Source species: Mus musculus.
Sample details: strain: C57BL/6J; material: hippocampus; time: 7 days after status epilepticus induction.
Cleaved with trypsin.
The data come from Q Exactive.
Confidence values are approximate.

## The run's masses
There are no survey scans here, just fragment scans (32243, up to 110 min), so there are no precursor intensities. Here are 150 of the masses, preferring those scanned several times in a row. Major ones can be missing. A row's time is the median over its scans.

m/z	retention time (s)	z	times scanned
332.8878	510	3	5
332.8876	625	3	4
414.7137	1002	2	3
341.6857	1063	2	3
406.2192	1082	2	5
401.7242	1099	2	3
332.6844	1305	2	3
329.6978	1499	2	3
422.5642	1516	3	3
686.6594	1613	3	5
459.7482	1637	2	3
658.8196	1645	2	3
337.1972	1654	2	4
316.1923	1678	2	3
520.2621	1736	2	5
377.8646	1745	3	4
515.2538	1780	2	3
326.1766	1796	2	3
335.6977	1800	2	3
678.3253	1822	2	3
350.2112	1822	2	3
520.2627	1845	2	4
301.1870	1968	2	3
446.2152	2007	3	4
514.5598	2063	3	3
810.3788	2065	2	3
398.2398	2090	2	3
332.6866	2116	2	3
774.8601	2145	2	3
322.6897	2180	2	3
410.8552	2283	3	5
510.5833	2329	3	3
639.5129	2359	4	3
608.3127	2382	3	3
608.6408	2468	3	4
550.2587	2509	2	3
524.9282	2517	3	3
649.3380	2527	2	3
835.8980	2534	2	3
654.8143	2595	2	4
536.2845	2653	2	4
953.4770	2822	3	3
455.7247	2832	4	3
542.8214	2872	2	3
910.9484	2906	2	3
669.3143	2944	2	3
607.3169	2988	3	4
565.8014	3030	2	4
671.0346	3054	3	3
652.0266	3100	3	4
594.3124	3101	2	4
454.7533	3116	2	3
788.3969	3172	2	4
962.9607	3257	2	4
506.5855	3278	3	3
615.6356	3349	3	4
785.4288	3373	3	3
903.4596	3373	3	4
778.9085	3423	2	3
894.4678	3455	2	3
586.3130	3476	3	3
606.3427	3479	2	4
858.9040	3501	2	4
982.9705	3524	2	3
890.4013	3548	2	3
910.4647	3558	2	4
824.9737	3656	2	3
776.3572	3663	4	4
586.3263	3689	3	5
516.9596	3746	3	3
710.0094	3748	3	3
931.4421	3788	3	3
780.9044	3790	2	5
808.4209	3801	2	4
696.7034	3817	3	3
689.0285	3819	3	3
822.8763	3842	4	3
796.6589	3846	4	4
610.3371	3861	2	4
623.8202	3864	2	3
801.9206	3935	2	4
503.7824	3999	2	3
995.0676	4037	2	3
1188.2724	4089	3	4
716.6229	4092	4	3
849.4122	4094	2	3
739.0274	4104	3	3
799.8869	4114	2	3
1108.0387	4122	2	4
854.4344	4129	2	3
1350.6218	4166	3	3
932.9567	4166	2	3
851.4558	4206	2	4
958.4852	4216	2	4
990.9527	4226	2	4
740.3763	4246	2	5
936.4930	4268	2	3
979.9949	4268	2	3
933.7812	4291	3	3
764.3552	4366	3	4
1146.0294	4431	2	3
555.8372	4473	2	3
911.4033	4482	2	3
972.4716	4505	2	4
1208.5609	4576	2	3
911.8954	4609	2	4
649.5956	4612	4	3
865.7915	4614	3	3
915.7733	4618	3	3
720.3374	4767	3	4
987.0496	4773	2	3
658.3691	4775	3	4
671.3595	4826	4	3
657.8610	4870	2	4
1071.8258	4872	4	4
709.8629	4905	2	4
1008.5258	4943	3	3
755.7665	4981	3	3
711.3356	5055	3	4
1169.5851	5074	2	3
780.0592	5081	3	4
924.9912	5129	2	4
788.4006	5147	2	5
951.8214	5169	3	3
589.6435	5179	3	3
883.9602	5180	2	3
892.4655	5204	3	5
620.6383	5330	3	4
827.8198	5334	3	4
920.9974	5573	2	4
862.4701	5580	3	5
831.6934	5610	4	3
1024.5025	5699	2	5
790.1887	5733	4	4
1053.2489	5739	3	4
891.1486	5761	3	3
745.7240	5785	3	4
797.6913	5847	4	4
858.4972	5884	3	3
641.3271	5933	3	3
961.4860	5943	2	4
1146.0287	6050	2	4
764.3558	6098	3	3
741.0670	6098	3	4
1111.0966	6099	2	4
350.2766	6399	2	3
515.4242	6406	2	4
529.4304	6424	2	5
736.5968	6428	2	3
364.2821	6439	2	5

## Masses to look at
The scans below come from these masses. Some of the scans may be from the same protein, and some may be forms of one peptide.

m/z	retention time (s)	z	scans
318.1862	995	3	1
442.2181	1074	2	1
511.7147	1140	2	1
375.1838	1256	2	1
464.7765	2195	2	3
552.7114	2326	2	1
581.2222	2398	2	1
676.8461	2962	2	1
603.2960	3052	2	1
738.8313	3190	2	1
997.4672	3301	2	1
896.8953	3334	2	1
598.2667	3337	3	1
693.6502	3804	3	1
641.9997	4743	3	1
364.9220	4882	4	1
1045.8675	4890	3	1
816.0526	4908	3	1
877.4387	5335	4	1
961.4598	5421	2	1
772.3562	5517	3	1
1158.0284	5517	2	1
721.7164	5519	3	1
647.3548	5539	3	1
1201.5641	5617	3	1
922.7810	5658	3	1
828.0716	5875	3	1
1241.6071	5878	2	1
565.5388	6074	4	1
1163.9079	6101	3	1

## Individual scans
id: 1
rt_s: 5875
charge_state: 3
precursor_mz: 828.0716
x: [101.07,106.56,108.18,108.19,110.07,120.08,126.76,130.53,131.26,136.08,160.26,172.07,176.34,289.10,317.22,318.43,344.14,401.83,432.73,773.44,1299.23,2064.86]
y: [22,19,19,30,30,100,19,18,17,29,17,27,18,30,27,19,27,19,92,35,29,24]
Putative peptide: DDLC[+57.0215]QYVTSSDLAQILDDLGIK
Estimated probability: 60%
Other possibilities: none close
Source protein: Histamine N-methyltransferase (Hnmt, Q91VF2), if the peptide is right
Peak identities:
y3 +GIK 317.22
y7 773.44
b3 +DDL 344.14
Imm-Q 101.07
Imm-Y 136.08

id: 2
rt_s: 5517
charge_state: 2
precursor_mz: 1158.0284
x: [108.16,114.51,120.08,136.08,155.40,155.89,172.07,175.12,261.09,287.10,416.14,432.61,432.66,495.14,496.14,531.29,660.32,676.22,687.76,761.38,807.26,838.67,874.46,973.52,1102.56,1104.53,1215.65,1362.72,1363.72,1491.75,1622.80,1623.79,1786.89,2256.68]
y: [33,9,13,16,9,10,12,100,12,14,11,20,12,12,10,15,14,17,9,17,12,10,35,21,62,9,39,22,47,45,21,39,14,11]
Putative peptide: NGDENYMEFLEVLTEQLDR
Estimated probability: 99%
Other possibilities: none close
Source protein: Solute carrier family 12 member 5 (Slc12a5, Q91V14)
Peak identities:
y1 +R 175.12
y4 +QLD 531.29
y5 +E 660.32
y6 +T 761.38
y7 +L 874.46
y8 +V 973.52
y9 +E 1102.56
y10 +L 1215.65
y11 +F 1362.72
y12 +E 1491.75
y13 +M 1622.80
b2 +NG 172.07
b3 +D 287.10
b4 +E 416.14
b6-17 676.22
b7-17 807.26
internal ME 261.09
Imm-F 120.08
Imm-Y 136.08
y13+i 1623.79

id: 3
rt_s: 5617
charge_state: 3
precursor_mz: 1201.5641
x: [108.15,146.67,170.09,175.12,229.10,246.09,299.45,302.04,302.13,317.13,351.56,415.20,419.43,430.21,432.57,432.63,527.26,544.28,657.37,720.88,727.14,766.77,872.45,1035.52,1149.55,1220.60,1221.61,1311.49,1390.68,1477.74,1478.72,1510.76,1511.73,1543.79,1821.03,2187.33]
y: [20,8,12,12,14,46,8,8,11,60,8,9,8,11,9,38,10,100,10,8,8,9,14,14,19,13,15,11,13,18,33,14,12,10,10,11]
Putative peptide: NMALFEEEMDTSPMVSSLLSGLANYTNLPQGSR
Estimated probability: 90%
Other possibilities: none close
Source protein: Solute carrier family 12 member 5 (Slc12a5, Q91V14)
Peak identities:
y1 +R 175.12
y5 544.28
y6 +L 657.37
y8 +TN 872.45
y9 +Y 1035.52
y10 +N 1149.55
y11 +A 1220.60
y13 +GL 1390.68
y14 +S 1477.74
b2 +NM 246.09
b3 +A 317.13
b4 +L 430.21
y5-17 527.26
internal PM 229.10
internal SPMV 415.20
y11+i 1221.61

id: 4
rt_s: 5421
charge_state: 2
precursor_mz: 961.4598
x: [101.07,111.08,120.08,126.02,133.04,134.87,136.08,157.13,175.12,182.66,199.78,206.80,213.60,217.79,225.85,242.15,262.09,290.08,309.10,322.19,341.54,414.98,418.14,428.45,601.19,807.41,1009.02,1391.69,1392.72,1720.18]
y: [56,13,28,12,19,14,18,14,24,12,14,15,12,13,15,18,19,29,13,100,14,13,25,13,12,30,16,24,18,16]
Putative peptide: C[+57.0215]EQLDLLQDWLADFR
Estimated probability: 90%
Other possibilities: none close
Source protein: Sphingomyelin phosphodiesterase 3 (Smpd3, Q9JJY3)
Peak identities:
y1 +R 175.12
y2 +F 322.19
y6 807.41
y11 1391.69
b2 +C[+57.0215]E 290.08
b3 +Q 418.14
a1 133.04
a2 262.09
internal QL 242.15
Imm-Q 101.07
Imm-F 120.08

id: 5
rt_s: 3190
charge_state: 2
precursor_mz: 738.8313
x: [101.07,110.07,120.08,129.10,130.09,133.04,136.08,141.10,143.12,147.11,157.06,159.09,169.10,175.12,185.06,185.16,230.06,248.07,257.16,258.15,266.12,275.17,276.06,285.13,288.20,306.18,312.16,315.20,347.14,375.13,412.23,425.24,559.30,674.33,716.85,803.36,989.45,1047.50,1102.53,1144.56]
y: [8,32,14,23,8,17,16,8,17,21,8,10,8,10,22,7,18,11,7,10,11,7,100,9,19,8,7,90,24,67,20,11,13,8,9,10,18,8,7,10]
Putative peptide: C[+57.0215]DVLWEDFHQK
Estimated probability: 99%
Other possibilities: none close
Source protein: Amphiphysin (Amph, Q7TQF7)
Peak identities:
y1 +K 147.11
y2 +Q 275.17
y3 +H 412.23
y4 +F 559.30
y5 +D 674.33
y6 +E 803.36
y7 +W 989.45
y8 +L 1102.53
b2 +C[+57.0215]D 276.06
b3 +V 375.13
y1-18 129.10
y1-17 130.09
y2-18 257.16
y2-17 258.15
a1 133.04
a2 248.07
a3 347.14
internal HQ 266.12
internal FH 285.13
Imm-Q 101.07
Imm-H 110.07
Imm-F 120.08
Imm-W 159.09

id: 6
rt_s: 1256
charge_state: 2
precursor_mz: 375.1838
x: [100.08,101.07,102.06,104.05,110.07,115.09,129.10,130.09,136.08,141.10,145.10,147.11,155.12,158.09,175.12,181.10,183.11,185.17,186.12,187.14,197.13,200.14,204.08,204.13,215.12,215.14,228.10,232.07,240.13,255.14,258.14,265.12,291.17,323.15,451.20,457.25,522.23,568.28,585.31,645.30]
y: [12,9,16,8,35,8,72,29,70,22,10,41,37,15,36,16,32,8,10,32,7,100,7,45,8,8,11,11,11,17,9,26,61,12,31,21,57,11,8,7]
Putative peptide: NIAC[+57.0215]SGK
Estimated probability: 99%
Other possibilities: none close
Source protein: Glycogen phosphorylase, brain form (Pygb, Q8CI94)
Peak identities:
y1 +K 147.11
y2 +G 204.13
y3 +S 291.17
y4 +C[+57.0215] 451.20
y5 +A 522.23
y1-18 129.10
y1-17 130.09
y2-18 186.12
a2 200.14

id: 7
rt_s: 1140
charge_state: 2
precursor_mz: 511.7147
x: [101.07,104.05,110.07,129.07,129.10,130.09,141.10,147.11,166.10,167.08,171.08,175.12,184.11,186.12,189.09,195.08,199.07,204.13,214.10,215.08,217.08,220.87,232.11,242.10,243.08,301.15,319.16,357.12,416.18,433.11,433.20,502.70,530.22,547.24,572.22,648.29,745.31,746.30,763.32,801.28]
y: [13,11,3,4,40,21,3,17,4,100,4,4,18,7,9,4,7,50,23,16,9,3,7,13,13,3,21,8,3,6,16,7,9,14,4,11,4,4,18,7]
Putative peptide: QMDTNNDGK
Estimated probability: 99%
Other possibilities: none close
Source protein: Neuron-specific calcium-binding protein hippocalcin (Hpca, P84075) (or a close relative)
Peak identities:
y1 +K 147.11
y2 +G 204.13
y3 +D 319.16
y4 +N 433.20
y5 +N 547.24
y6 +T 648.29
y7 +D 763.32
y1-18 129.10
y1-17 130.09
y2-18 186.12
y3-18 301.15
y4-17 416.18
y5-17 530.22
y7-18 745.31
y7-17 746.30
b2-18 242.10
b2-17 243.08
b3-18 357.12
b5-18 572.22
b7-18 801.28
a1 101.07
a2 232.11
precursor-18^2 502.70
internal DT-28 189.09
internal DT-18 199.07
internal DT 217.08
Imm-M 104.05

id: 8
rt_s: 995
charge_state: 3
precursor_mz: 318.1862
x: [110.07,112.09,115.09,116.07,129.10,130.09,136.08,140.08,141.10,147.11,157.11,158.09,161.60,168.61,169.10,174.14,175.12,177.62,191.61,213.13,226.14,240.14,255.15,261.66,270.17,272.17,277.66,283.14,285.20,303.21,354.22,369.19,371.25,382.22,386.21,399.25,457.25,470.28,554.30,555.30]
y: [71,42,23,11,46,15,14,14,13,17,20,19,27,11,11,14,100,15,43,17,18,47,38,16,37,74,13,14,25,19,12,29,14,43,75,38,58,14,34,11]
Putative peptide: RKNPANPR
Estimated probability: 99%
Other possibilities: none close
Source protein: Solute carrier family 12 member 5 (Slc12a5, Q91V14)
Peak identities:
y1 +R 175.12
y2 +P 272.17
y3 +N 386.21
y4 +A 457.25
y5 +P 554.30
y5^2 277.66
b2 +RK 285.20
b3 +N 399.25
y1-18 157.11
y1-17 158.09
y2-17 255.15
y3-17 369.19
b3-17 382.22
b3-17^2 191.61
b4-17^2 240.14
a3 371.25
internal PA-28 141.10
internal PA 169.10
internal NPA 283.14
Imm-R-17 112.09

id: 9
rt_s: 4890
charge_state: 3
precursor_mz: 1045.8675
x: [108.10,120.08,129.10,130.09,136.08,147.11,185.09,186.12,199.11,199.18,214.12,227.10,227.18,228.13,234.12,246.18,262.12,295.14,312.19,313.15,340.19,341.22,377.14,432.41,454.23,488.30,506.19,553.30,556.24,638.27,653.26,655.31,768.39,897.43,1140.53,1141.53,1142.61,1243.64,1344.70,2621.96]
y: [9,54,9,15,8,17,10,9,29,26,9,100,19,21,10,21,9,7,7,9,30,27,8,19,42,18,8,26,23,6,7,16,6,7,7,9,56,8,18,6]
Putative peptide: IINFFEDNFVPEINVTTPSQNEVLEVK
Estimated probability: 90%
Other possibilities: none close
Source protein: Amphiphysin (Amph, Q7TQF7)
Peak identities:
y1 +K 147.11
y2 +V 246.18
y4 +LE 488.30
y10 1142.61
y11 +T 1243.64
y12 +T 1344.70
b2 +II 227.18
b3 +N 341.22
b9 1140.53
y1-18 129.10
y1-17 130.09
a2 199.18
internal PSQ 313.15
internal PEI 340.19
internal DNF 377.14
internal PEIN 454.23
internal FEDN 506.19
internal PEINV 553.30
internal PSQNE 556.24
internal PSQNEV 655.31
Imm-F 120.08
b9+i 1141.53

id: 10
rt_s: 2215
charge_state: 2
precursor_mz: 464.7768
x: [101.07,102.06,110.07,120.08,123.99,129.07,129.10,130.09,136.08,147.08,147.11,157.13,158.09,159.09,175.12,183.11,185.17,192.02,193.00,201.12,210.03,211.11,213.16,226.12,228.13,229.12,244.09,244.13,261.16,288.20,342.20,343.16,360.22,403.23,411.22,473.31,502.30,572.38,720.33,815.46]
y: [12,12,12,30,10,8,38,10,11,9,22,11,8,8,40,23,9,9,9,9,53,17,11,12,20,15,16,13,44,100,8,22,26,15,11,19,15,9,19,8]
Putative peptide: LNEVIVNK
Estimated probability: 99%
Other possibilities: none close
Source protein: Solute carrier family 12 member 5 (Slc12a5, Q91V14) (or a close relative)
Peak identities:
y1 +K 147.11
y2 +N 261.16
y3 +V 360.22
y4 +I 473.31
y5 +V 572.38
y7 +NE 815.46
b2 +LN 228.13
y1-18 129.10
y1-17 130.09
y2-17 244.13
b2-17 211.11
internal EVI 342.20
internal NEV 343.16
Imm-E 102.06

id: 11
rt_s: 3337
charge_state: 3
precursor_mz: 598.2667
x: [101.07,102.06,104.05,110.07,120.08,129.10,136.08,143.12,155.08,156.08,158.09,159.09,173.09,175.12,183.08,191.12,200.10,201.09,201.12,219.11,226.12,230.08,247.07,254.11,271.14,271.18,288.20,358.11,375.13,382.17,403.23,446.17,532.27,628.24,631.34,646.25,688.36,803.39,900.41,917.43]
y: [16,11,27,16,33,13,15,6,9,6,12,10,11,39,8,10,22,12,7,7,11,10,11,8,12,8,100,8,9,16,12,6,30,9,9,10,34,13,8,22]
Putative peptide: EAAQMDMVNDGVEDLR
Estimated probability: 99%
Other possibilities: none close
Source protein: Glutathione S-transferase P 1 (Gstp1, P19157)
Peak identities:
y1 +R 175.12
y2 +L 288.20
y3 +D 403.23
y4 +E 532.27
y5 +V 631.34
y6 +G 688.36
y7 +D 803.39
y8 +N 917.43
b2 +EA 201.09
b6 646.25
y1-17 158.09
y2-17 271.18
y8-17 900.41
b2-18 183.08
b3-18 254.11
b4-18 382.17
b6-18 628.24
a1 102.06
a2 173.09
internal AQ 200.10
internal ND 230.08
internal MD 247.07
internal AAQ 271.14
internal QMD 375.13
internal AQMD 446.17
Imm-Q 101.07
Imm-M 104.05

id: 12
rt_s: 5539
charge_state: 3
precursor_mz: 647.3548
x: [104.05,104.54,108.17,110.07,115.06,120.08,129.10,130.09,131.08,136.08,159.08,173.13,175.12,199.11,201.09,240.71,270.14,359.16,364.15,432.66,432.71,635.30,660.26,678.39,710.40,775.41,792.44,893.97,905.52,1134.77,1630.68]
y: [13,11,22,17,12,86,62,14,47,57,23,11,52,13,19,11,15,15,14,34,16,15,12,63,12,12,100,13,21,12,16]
Putative peptide: SAAEYLLSSLINGSFLVR
Estimated probability: 90%
Other possibilities: none close
Source protein: Tyrosine-protein kinase ABL2 (Abl2, Q4JIM5)
Peak identities:
y1 +R 175.12
y6 678.39
y7 +N 792.44
y8 +I 905.52
b2 +SA 159.08
b4 +AE 359.16
b6 +YL 635.30
y7-17 775.41
a2 131.08
internal AE 201.09
internal AEY 364.15
Imm-F 120.08
Imm-Y 136.08

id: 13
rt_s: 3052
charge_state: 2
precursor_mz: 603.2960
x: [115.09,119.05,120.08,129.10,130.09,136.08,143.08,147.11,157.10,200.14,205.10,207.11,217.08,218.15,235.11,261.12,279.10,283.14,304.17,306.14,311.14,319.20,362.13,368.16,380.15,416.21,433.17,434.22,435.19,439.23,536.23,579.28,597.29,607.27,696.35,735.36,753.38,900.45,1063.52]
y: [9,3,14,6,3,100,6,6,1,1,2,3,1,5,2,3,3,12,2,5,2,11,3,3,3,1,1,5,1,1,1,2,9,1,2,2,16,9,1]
Putative peptide: AAYFGVYDTAK
Estimated probability: 99%
Other possibilities: none close
Source protein: ADP/ATP translocase 1 (Slc25a4, P48962)
Peak identities:
y1 +K 147.11
y2 +A 218.15
y3 +T 319.20
y4 +D 434.22
y5 +Y 597.29
y6 +V 696.35
y7 +G 753.38
y8 +F 900.45
b2 +AA 143.08
b3 +Y 306.14
y1-18 129.10
y1-17 130.09
y2-18 200.14
y4-18 416.21
y5-18 579.28
y7-18 735.36
a2 115.09
internal GV 157.10
internal FG 205.10
internal AY-28 207.11
internal DT 217.08
internal AY 235.11
internal YD 279.10
internal YF-28 283.14
internal FGV 304.17
internal YF 311.14
internal YDT-18 362.13
internal YFG 368.16
internal YDT 380.15
internal GVYD 435.19
Imm-F 120.08
Imm-Y 136.08

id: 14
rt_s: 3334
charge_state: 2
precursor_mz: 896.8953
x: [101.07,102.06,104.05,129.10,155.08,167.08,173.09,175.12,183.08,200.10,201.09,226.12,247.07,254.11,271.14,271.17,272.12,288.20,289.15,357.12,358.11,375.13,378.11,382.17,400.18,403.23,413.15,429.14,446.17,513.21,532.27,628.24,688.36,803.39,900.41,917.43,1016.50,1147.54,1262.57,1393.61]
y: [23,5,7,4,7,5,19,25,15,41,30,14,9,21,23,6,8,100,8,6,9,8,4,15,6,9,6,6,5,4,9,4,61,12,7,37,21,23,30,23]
The same neutral mass as scan 11, at another charge and at about the same time. Shared peaks include scan 11's b2, y1, y2, y3, y4, y6, y7 and y8.
Putative peptide: EAAQMDMVNDGVEDLR
Estimated probability: 99%
Other possibilities: none close
Source protein: Glutathione S-transferase P 1 (Gstp1, P19157)
Peak identities:
y1 +R 175.12
y2 +L 288.20
y3 +D 403.23
y4 +E 532.27
y6 +GV 688.36
y7 +D 803.39
y8 +N 917.43
y9 +V 1016.50
y10 +M 1147.54
y11 +D 1262.57
y12 +M 1393.61
b2 +EA 201.09
b3 +A 272.12
b4 +Q 400.18
y2-17 271.17
y8-17 900.41
b2-18 183.08
b3-18 254.11
b4-18 382.17
b5-18 513.21
b6-18 628.24
a1 102.06
a2 173.09
internal AQ 200.10
internal MD 247.07
internal AAQ 271.14
internal QMD 375.13
internal MDM 378.11
internal AQMD 446.17
Imm-Q 101.07
Imm-M 104.05

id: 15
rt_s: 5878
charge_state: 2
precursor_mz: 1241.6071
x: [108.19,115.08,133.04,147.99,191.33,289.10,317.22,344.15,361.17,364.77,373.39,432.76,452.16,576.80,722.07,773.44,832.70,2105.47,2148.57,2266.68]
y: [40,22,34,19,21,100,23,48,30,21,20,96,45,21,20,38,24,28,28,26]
Putative peptide: DDLC[+57.0215]QYVTSSDLAQILDDLGIK
Estimated probability: 60%
Other possibilities: none close
Source protein: Histamine N-methyltransferase (Hnmt, Q91VF2), if the peptide is right
Peak identities:
y3 +GIK 317.22
y7 773.44
b3 +DDL 344.15
Imm-C(cam) 133.04

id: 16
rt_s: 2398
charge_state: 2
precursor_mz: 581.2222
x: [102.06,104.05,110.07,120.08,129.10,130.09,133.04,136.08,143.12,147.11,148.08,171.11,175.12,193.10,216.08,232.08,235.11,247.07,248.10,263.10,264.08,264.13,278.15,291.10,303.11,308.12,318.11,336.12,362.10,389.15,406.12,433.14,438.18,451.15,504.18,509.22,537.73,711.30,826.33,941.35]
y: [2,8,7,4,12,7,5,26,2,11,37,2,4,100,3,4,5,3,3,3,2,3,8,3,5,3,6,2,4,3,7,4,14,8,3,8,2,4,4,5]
Putative peptide: [+57.0215]-YDDMAAC[+57.0215]MK
Estimated probability: 85%
Other possibilities: none close
Source protein: 14-3-3 protein zeta/delta (Ywhaz, P63101)
Peak identities:
y1 +K 147.11
y2 +M 278.15
y3 +C[+57.0215] 438.18
y4 +A 509.22
y6 +MA 711.30
y7 +D 826.33
y8 +D 941.35
b2 +[+57.0215]-YD 336.12
b3 +D 451.15
y1-18 129.10
y1-17 130.09
b2-18 318.11
b3-18 433.14
a1 193.10
a2 308.12
internal AC[+57.0215] 232.08
internal DM 247.07
internal AAC[+57.0215] 303.11
internal DDM 362.10
Imm-M 104.05
Imm-C(cam) 133.04
Imm-Y 136.08

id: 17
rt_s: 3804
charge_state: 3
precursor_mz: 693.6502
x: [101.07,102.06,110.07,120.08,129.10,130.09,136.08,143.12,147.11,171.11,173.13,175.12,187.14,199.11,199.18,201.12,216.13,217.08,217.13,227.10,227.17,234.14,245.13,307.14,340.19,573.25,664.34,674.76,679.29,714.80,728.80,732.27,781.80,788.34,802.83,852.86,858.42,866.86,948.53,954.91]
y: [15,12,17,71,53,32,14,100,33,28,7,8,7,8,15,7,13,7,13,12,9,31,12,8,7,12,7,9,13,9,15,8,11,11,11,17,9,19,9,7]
Putative peptide: GIVDQSQQAYQEAFEISK + a calcium ion in place of two protons (+37.947 Da) (site open)
Estimated probability: 40%
Other possibilities: none close
Source protein: 14-3-3 protein zeta/delta (Ywhaz, P63101), if the peptide is right
Peak identities:
y1 +K 147.11
y2 +S 234.14
y16^2 954.91
b2 +GI 171.11
y1-18 129.10
y1-17 130.09
y2-18 216.13
a2 143.12
internal IS-28 173.13
internal IS 201.12
Imm-Q 101.07
Imm-E 102.06
Imm-F 120.08
Imm-Y 136.08

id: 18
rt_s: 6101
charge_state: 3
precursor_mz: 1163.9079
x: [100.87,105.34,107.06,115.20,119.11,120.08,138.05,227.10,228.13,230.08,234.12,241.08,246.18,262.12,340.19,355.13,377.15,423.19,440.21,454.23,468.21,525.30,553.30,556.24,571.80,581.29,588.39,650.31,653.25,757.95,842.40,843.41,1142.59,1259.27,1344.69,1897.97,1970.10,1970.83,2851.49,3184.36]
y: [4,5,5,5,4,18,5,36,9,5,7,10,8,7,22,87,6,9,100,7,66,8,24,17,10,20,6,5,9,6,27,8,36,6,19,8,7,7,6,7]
Compared with scan 9, the neutral mass is about 354.12 Da heavier. Shared peaks include scan 9's y2, y10 and y12. Shifted by that mass: that scan's b2 to 581.29 (b5 here).
Putative peptide: [-17.0265]-QENIINFFEDNFVPEINVTTPSQNEVLEVK
Estimated probability: 90%
Other possibilities: none close
Source protein: Amphiphysin (Amph, Q7TQF7)
Peak identities:
y2 +VK 246.18
y10 1142.59
y10^2 571.80
y12 +TT 1344.69
b2 +[-17.0265]-QE 241.08
b3 +N 355.13
b4 +I 468.21
b5 +I 581.29
b7 +NF 842.40
a4 440.21
a5 553.30
internal PE 227.10
internal NI 228.13
internal DN 230.08
internal NF-28 234.12
internal NF 262.12
internal PEI 340.19
internal DNF 377.15
internal PEIN 454.23
internal PSQNE 556.24
Imm-F 120.08

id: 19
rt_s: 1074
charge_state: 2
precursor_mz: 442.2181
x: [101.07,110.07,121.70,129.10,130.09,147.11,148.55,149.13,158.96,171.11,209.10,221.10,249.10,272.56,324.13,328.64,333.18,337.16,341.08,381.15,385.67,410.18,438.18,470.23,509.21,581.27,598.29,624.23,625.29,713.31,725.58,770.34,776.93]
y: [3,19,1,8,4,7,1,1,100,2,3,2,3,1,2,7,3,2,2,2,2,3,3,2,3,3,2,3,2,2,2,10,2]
Putative peptide: LGDQHADK
Estimated probability: 99%
Other possibilities: none close
Source protein: Amphiphysin (Amph, Q7TQF7)
Peak identities:
y1 +K 147.11
y3 +AD 333.18
y4 +H 470.23
y5 +Q 598.29
y6 +D 713.31
y7 +G 770.34
y7^2 385.67
b2 +LG 171.11
y1-18 129.10
y1-17 130.09
y5-17 581.27
internal HAD 324.13
internal DQH 381.15
Imm-Q 101.07
Imm-H 110.07

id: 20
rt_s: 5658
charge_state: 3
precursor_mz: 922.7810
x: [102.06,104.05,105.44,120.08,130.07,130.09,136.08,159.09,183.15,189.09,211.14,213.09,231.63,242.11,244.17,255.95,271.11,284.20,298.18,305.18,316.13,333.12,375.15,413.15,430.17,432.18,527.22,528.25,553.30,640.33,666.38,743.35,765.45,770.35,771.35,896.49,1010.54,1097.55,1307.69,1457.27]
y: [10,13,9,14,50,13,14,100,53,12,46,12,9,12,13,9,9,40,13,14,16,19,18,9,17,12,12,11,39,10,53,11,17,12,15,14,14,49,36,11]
Putative peptide: WENPLMGWASTADPLSNMVLTFSAK
Estimated probability: 99%
Other possibilities: none close
Source protein: NADH dehydrogenase [ubiquinone] iron-sulfur protein 4, mitochondrial (Ndufs4, Q9CXZ1)
Peak identities:
y3 +SAK 305.18
y5 +TF 553.30
y6 +L 666.38
y7 +V 765.45
y8 +M 896.49
y9 +N 1010.54
y10 +S 1097.55
y12 +PL 1307.69
b2 +WE 316.13
b3 +N 430.17
b4 +P 527.22
b6 +LM 771.35
y1-17 130.09
b3-17 413.15
a6 743.35
internal PL-28 183.15
internal ST 189.09
internal PL 211.14
internal DP 213.09
internal PLS 298.18
internal SNM 333.12
internal MGW 375.15
Imm-E 102.06
Imm-M 104.05
Imm-F 120.08
Imm-W 159.09

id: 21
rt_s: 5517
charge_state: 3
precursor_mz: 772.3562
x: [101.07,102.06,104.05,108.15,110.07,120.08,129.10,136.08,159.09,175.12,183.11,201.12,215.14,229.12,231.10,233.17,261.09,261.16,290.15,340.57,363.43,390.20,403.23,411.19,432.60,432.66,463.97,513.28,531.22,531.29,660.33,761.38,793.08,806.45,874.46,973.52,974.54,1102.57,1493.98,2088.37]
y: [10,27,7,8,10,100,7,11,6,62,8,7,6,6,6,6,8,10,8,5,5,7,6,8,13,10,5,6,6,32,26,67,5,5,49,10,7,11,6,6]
The same neutral mass as scan 2, in a different charge state and at about the same time. Recurring here: scan 2's y1, y4, y5, y6, y7, y8 and y9.
Putative peptide: NGDENYMEFLEVLTEQLDR
Estimated probability: 99%
Other possibilities: none close
Source protein: Solute carrier family 12 member 5 (Slc12a5, Q91V14)
Peak identities:
y1 +R 175.12
y2 +D 290.15
y3 +L 403.23
y4 +Q 531.29
y5 +E 660.33
y6 +T 761.38
y7 +L 874.46
y8 +V 973.52
y9 +E 1102.57
y4-18 513.28
internal EV-28 201.12
internal LT 215.14
internal EV 229.12
internal TE 231.10
internal FL-28 233.17
internal ME 261.09
internal FL 261.16
internal EFL 390.20
Imm-Q 101.07
Imm-E 102.06
Imm-M 104.05
Imm-F 120.08
Imm-Y 136.08

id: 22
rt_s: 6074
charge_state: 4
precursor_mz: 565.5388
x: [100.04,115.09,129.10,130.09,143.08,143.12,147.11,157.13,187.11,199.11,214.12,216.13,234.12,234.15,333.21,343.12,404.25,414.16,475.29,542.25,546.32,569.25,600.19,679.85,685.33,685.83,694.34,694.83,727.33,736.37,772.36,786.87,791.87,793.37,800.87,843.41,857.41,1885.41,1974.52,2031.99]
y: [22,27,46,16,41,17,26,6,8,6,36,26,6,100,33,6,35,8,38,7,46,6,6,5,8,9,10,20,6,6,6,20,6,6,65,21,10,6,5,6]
Putative peptide: GDQALS[+79.9663]FLKDFLAGGIAAAVSK
Estimated probability: 70%
Other possibilities: none close
Source protein: ADP/ATP translocase 1 (Slc25a4, P48962), if the peptide is right
Peak identities:
y1 +K 147.11
y2 +S 234.15
y3 +V 333.21
y4 +A 404.25
y5 +A 475.29
y6 +A 546.32
b14^2 772.36
b15^2 +G 800.87
b16^2 +I 857.41
y1-18 129.10
y1-17 130.09
y2-18 216.13
b10-18^2 569.25
b15-18^2 791.87
internal AA-28 115.09
internal AA 143.08
internal VS 187.11
internal AAA 214.12

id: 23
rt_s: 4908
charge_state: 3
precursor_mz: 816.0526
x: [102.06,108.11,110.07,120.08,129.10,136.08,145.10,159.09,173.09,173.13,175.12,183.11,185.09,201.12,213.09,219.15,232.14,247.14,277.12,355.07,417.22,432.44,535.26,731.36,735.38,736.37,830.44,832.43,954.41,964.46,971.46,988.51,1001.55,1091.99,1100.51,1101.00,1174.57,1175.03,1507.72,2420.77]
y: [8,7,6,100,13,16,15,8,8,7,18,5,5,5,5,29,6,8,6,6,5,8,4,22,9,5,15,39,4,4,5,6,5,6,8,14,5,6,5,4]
Putative peptide: VFEEFNVDLQEELPSLWSSR with a sodium ion in place of a proton (+21.982 Da); the site is not settled
Estimated probability: 40%
Other possibilities: none close
Source protein: Amphiphysin (Amph, Q7TQF7), if the peptide is right
Peak identities:
y1 +R 175.12
y4 +WSS 535.26
y6 +SL 735.38
y7 +P 832.43
y16^2 971.46
y18^2 +EE 1100.51
b2 +VF 247.14
y18-17^2 1091.99
a2 219.15
internal SL-28 173.13
internal SL-18 183.11
internal PS 185.09
internal SL 201.12
internal FE 277.12
Imm-E 102.06
Imm-F 120.08
Imm-W 159.09
y18^2+i 1101.00

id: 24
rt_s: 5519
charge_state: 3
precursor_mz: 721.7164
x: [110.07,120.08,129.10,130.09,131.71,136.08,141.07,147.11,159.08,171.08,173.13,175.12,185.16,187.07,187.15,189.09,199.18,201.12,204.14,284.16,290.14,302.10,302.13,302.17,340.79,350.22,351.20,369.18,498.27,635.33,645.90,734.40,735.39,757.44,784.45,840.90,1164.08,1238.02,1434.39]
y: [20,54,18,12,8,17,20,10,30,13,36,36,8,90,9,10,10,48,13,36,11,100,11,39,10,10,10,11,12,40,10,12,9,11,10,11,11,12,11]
Putative peptide: ADDITSLVADTTLLVHFFGK
Estimated probability: 90%
Other possibilities: none close
Source protein: Calcium uptake protein 3, mitochondrial (Micu3, Q9CTY5)
Peak identities:
y1 +K 147.11
y2 +G 204.14
y3 +F 351.20
y4 +F 498.27
y5 +H 635.33
y6 +V 734.40
b2 +AD 187.07
b3 +D 302.10
y1-18 129.10
y1-17 130.09
a2 159.08
internal TS-18 171.08
internal SL-28 173.13
internal TS 189.09
internal SL 201.12
internal ITS-18 284.16
internal ITS 302.17
internal LVH 350.22
Imm-H 110.07
Imm-F 120.08

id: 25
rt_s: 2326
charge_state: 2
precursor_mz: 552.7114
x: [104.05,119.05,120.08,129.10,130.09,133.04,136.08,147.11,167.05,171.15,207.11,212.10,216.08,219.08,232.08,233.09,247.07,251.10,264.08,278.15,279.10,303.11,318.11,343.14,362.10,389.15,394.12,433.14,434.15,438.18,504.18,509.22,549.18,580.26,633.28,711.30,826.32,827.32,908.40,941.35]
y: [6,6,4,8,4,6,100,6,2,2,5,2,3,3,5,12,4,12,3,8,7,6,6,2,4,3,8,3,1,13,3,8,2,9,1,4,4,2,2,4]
Against scan 16, the neutral mass is about 57.02 Da lighter. The peaks in common include scan 16's y1, y2, y3, y4, y6, y7 and y8. Shifted by that mass: scan 16's b2 to 279.10, b3 to 394.12.
Putative peptide: YDDMAAC[+57.0215]MK
Estimated probability: 99%
Other possibilities: none close
Source protein: 14-3-3 protein zeta/delta (Ywhaz, P63101)
Peak identities:
y1 +K 147.11
y2 +M 278.15
y3 +C[+57.0215] 438.18
y4 +A 509.22
y5 +A 580.26
y6 +M 711.30
y7 +D 826.32
y8 +D 941.35
b2 +YD 279.10
b3 +D 394.12
y1-18 129.10
y1-17 130.09
a2 251.10
internal DM-28 219.08
internal AC[+57.0215] 232.08
internal DM 247.07
internal AAC[+57.0215] 303.11
internal DMA 318.11
internal DDM 362.10
internal DMAA 389.15
internal DDMA 433.14
Imm-M 104.05
Imm-C(cam) 133.04
Imm-Y 136.08

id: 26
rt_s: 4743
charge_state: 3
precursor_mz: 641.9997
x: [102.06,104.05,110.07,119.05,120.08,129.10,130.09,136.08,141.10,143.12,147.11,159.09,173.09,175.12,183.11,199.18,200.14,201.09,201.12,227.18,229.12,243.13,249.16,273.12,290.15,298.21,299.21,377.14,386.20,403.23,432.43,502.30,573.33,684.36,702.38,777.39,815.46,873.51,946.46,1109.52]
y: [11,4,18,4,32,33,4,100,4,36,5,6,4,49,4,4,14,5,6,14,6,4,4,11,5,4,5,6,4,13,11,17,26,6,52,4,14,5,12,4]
Putative peptide: [+57.0215]-LKDFNVGDYIEAVLDR
Estimated probability: 70%
Other possibilities: none close
Source protein: Glycogen phosphorylase, brain form (Pygb, Q8CI94), if the peptide is right
Peak identities:
y1 +R 175.12
y2 +D 290.15
y3 +L 403.23
y4 +V 502.30
y5 +A 573.33
y6 +E 702.38
y7 +I 815.46
b2 +[+57.0215]-LK 299.21
b8 946.46
b9 +Y 1109.52
y2-17 273.12
y3-17 386.20
y6-18 684.36
b2-18^2 141.10
a1 143.12
internal EA-28 173.09
internal EA 201.09
internal LD-28 201.12
internal LD 229.12
internal IE 243.13
internal DFN 377.14
Imm-E 102.06
Imm-F 120.08
Imm-Y 136.08

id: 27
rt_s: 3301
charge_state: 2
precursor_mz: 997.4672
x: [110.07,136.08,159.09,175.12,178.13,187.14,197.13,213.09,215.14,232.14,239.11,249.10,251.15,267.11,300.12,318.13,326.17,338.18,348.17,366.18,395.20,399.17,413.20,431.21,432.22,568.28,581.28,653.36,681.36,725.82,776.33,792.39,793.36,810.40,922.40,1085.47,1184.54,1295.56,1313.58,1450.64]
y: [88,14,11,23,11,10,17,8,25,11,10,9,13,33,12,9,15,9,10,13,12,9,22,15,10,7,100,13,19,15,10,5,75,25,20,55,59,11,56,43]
Putative peptide: LTESLHEVYEPDWYGR
Estimated probability: 99%
Other possibilities: none close
Source protein: Amphiphysin (Amph, Q7TQF7)
Peak identities:
y1 +R 175.12
y2 +G 232.14
y3 +Y 395.20
y4 +W 581.28
y6 +PD 793.36
y7 +E 922.40
y8 +Y 1085.47
y9 +V 1184.54
y10 +E 1313.58
y11 +H 1450.64
y11^2 725.82
b2 +LT 215.14
b4 +ES 431.21
b6 +LH 681.36
b7 +E 810.40
y6-17 776.33
y10-18 1295.56
b2-18 197.13
b3-18 326.17
b4-18 413.20
b7-18 792.39
a2 187.14
a6 653.36
internal PD 213.09
internal HE-28 239.11
internal HE-18 249.10
internal LH 251.15
internal HE 267.11
internal TES-18 300.12
internal TES 318.13
internal SLH 338.18
internal HEV-18 348.17
internal HEV 366.18
internal PDW 399.17
Imm-H 110.07
Imm-Y 136.08
Imm-W 159.09

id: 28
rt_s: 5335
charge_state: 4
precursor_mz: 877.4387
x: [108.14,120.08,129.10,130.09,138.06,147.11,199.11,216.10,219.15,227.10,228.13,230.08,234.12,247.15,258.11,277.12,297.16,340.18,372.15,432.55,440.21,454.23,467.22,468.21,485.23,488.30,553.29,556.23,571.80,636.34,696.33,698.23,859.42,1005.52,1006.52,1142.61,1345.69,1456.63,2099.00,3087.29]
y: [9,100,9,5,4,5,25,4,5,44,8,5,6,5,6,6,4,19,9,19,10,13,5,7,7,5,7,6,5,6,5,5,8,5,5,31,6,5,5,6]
Against scan 18, the neutral mass is about 17.02 Da heavier. The peaks in common include scan 18's y10 and y10^2. Moved by the same mass: that scan's b2 to 258.11, b3 to 372.15, b4 to 485.23, b7 to 859.42.
Putative peptide: QENIINFFEDNFVPEINVTTPSQNEVLEVK
Estimated probability: 90%
Other possibilities: none close
Source protein: Amphiphysin (Amph, Q7TQF7)
Peak identities:
y1 +K 147.11
y4 +LEV 488.30
y10 1142.61
y10^2 571.80
b2 +QE 258.11
b3 +N 372.15
b4 +I 485.23
b7 +INF 859.42
b8 +F 1006.52
y1-18 129.10
y1-17 130.09
b4-18 467.22
b4-17 468.21
internal TP 199.11
internal SQ 216.10
internal PE 227.10
internal NI 228.13
internal DN 230.08
internal FE 277.12
internal PEI 340.18
internal PEIN 454.23
internal PSQNE 556.23
Imm-F 120.08

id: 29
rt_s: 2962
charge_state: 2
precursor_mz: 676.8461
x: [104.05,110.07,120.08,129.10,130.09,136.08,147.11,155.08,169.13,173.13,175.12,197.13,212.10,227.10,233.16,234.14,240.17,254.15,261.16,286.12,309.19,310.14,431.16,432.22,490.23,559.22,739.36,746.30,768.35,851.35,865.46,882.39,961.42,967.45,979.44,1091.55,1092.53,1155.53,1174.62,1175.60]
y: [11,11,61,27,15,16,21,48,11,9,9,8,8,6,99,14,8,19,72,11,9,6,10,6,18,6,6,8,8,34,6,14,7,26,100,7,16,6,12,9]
Putative peptide: FLIPNASQPESK plus a sodium ion in place of a proton (+21.982 Da), site not determined
Estimated probability: 90%
Other possibilities: none close
Source protein: 14-3-3 protein zeta/delta (Ywhaz, P63101)
Peak identities:
y1 +K 147.11
y2 +S 234.14
y7 768.35
y8 +N 882.39
y9 +P 979.44
y9^2 490.23
y10 +I 1092.53
b2 +FL 261.16
y1-18 129.10
y1-17 130.09
a2 233.16
internal PN 212.10
Imm-F 120.08

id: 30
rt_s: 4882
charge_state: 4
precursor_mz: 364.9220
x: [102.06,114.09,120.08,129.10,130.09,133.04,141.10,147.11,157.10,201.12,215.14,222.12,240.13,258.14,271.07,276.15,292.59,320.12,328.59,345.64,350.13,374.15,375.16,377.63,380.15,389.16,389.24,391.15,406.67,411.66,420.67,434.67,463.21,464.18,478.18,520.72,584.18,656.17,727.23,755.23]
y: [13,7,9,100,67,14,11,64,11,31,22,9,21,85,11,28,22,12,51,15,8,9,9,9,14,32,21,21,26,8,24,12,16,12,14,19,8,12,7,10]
Putative peptide: DIC[+57.0215]NDVLSLLEK and a calcium ion in place of two protons (+37.947 Da), position not fixed by the fragments
Estimated probability: 40%
Other possibilities: none close
Source protein: 14-3-3 protein zeta/delta (Ywhaz, P63101), if the peptide is right
Peak identities:
y1 +K 147.11
y2 +E 276.15
y3 +L 389.24
b5 656.17
b6 +V 755.23
y1-18 129.10
y1-17 130.09
y2-18 258.14
Imm-E 102.06
Imm-C(cam) 133.04

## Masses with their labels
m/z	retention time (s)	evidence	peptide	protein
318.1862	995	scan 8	RKNPANPR	Slc12a5
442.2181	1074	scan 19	LGDQHADK	Amph
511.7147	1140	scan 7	QMDTNNDGK	Hpca (or a close relative)
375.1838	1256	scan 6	NIAC[+57.0215]SGK	Pygb
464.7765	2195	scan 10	LNEVIVNK	Slc12a5 (or a close relative)
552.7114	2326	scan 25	YDDMAAC[+57.0215]MK	Ywhaz
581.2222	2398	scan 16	[+57.0215]-YDDMAAC[+57.0215]MK	Ywhaz
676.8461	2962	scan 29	FLIPNASQPESK + a sodium ion in place of a proton (+21.982 Da) (site open)	Ywhaz
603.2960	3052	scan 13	AAYFGVYDTAK	Slc25a4
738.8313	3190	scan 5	C[+57.0215]DVLWEDFHQK	Amph
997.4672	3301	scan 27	LTESLHEVYEPDWYGR	Amph
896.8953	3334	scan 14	EAAQMDMVNDGVEDLR	Gstp1
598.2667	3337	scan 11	EAAQMDMVNDGVEDLR	Gstp1
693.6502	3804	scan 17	GIVDQSQQAYQEAFEISK plus a calcium ion in place of two protons (+37.947 Da), site not determined (only a guess)	Ywhaz, if the peptide is right
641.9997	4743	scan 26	[+57.0215]-LKDFNVGDYIEAVLDR (uncertain)	Pygb, if the peptide is right
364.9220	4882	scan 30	DIC[+57.0215]NDVLSLLEK, carrying a calcium ion in place of two protons (+37.947 Da) at an undetermined site (only a guess)	Ywhaz, if the peptide is right
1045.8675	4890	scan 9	IINFFEDNFVPEINVTTPSQNEVLEVK	Amph
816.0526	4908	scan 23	VFEEFNVDLQEELPSLWSSR plus a sodium ion in place of a proton (+21.982 Da), site not determined (only a guess)	Amph, if the peptide is right
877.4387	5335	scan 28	QENIINFFEDNFVPEINVTTPSQNEVLEVK	Amph
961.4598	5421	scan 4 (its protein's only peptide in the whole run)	C[+57.0215]EQLDLLQDWLADFR	Smpd3 (rests on one peptide)
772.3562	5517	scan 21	NGDENYMEFLEVLTEQLDR	Slc12a5
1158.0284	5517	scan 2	NGDENYMEFLEVLTEQLDR	Slc12a5
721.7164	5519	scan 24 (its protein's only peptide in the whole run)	ADDITSLVADTTLLVHFFGK	Micu3 (rests on one peptide)
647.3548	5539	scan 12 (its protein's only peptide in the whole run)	SAAEYLLSSLINGSFLVR	Abl2 (rests on one peptide)
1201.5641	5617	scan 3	NMALFEEEMDTSPMVSSLLSGLANYTNLPQGSR	Slc12a5
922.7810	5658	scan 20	WENPLMGWASTADPLSNMVLTFSAK	Ndufs4
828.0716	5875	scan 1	DDLC[+57.0215]QYVTSSDLAQILDDLGIK (uncertain)	Hnmt, if the peptide is right
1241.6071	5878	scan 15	DDLC[+57.0215]QYVTSSDLAQILDDLGIK (uncertain)	Hnmt, if the peptide is right
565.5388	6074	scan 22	GDQALS[+79.9663]FLKDFLAGGIAAAVSK (uncertain)	Slc25a4, if the peptide is right
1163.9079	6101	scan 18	[-17.0265]-QENIINFFEDNFVPEINVTTPSQNEVLEVK	Amph

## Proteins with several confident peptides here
- Scans 2, 3, 8, 10 and 21: 4 peptides of Solute carrier family 12 member 5 (Slc12a5, Q91V14). These scans cover residues 67-99, 966-973, 1078-1085 and 1104-1122 of its 1138 residues. 1 of the peptides could also come from a close relative.
- Scans 5, 9, 18, 19, 27 and 28: 5 peptides of Amphiphysin (Amph, Q7TQF7). These scans cover residues 77-92, 102-112, 234-241 and 317-346 of its 686 residues. Scan 23 may belong here too.
- Scans 16, 25 and 29: 2 peptides of 14-3-3 protein zeta/delta (Ywhaz, P63101). These scans cover residues 19-27 and 104-115 of its 245 residues. Scans 17 and 30 may belong here too.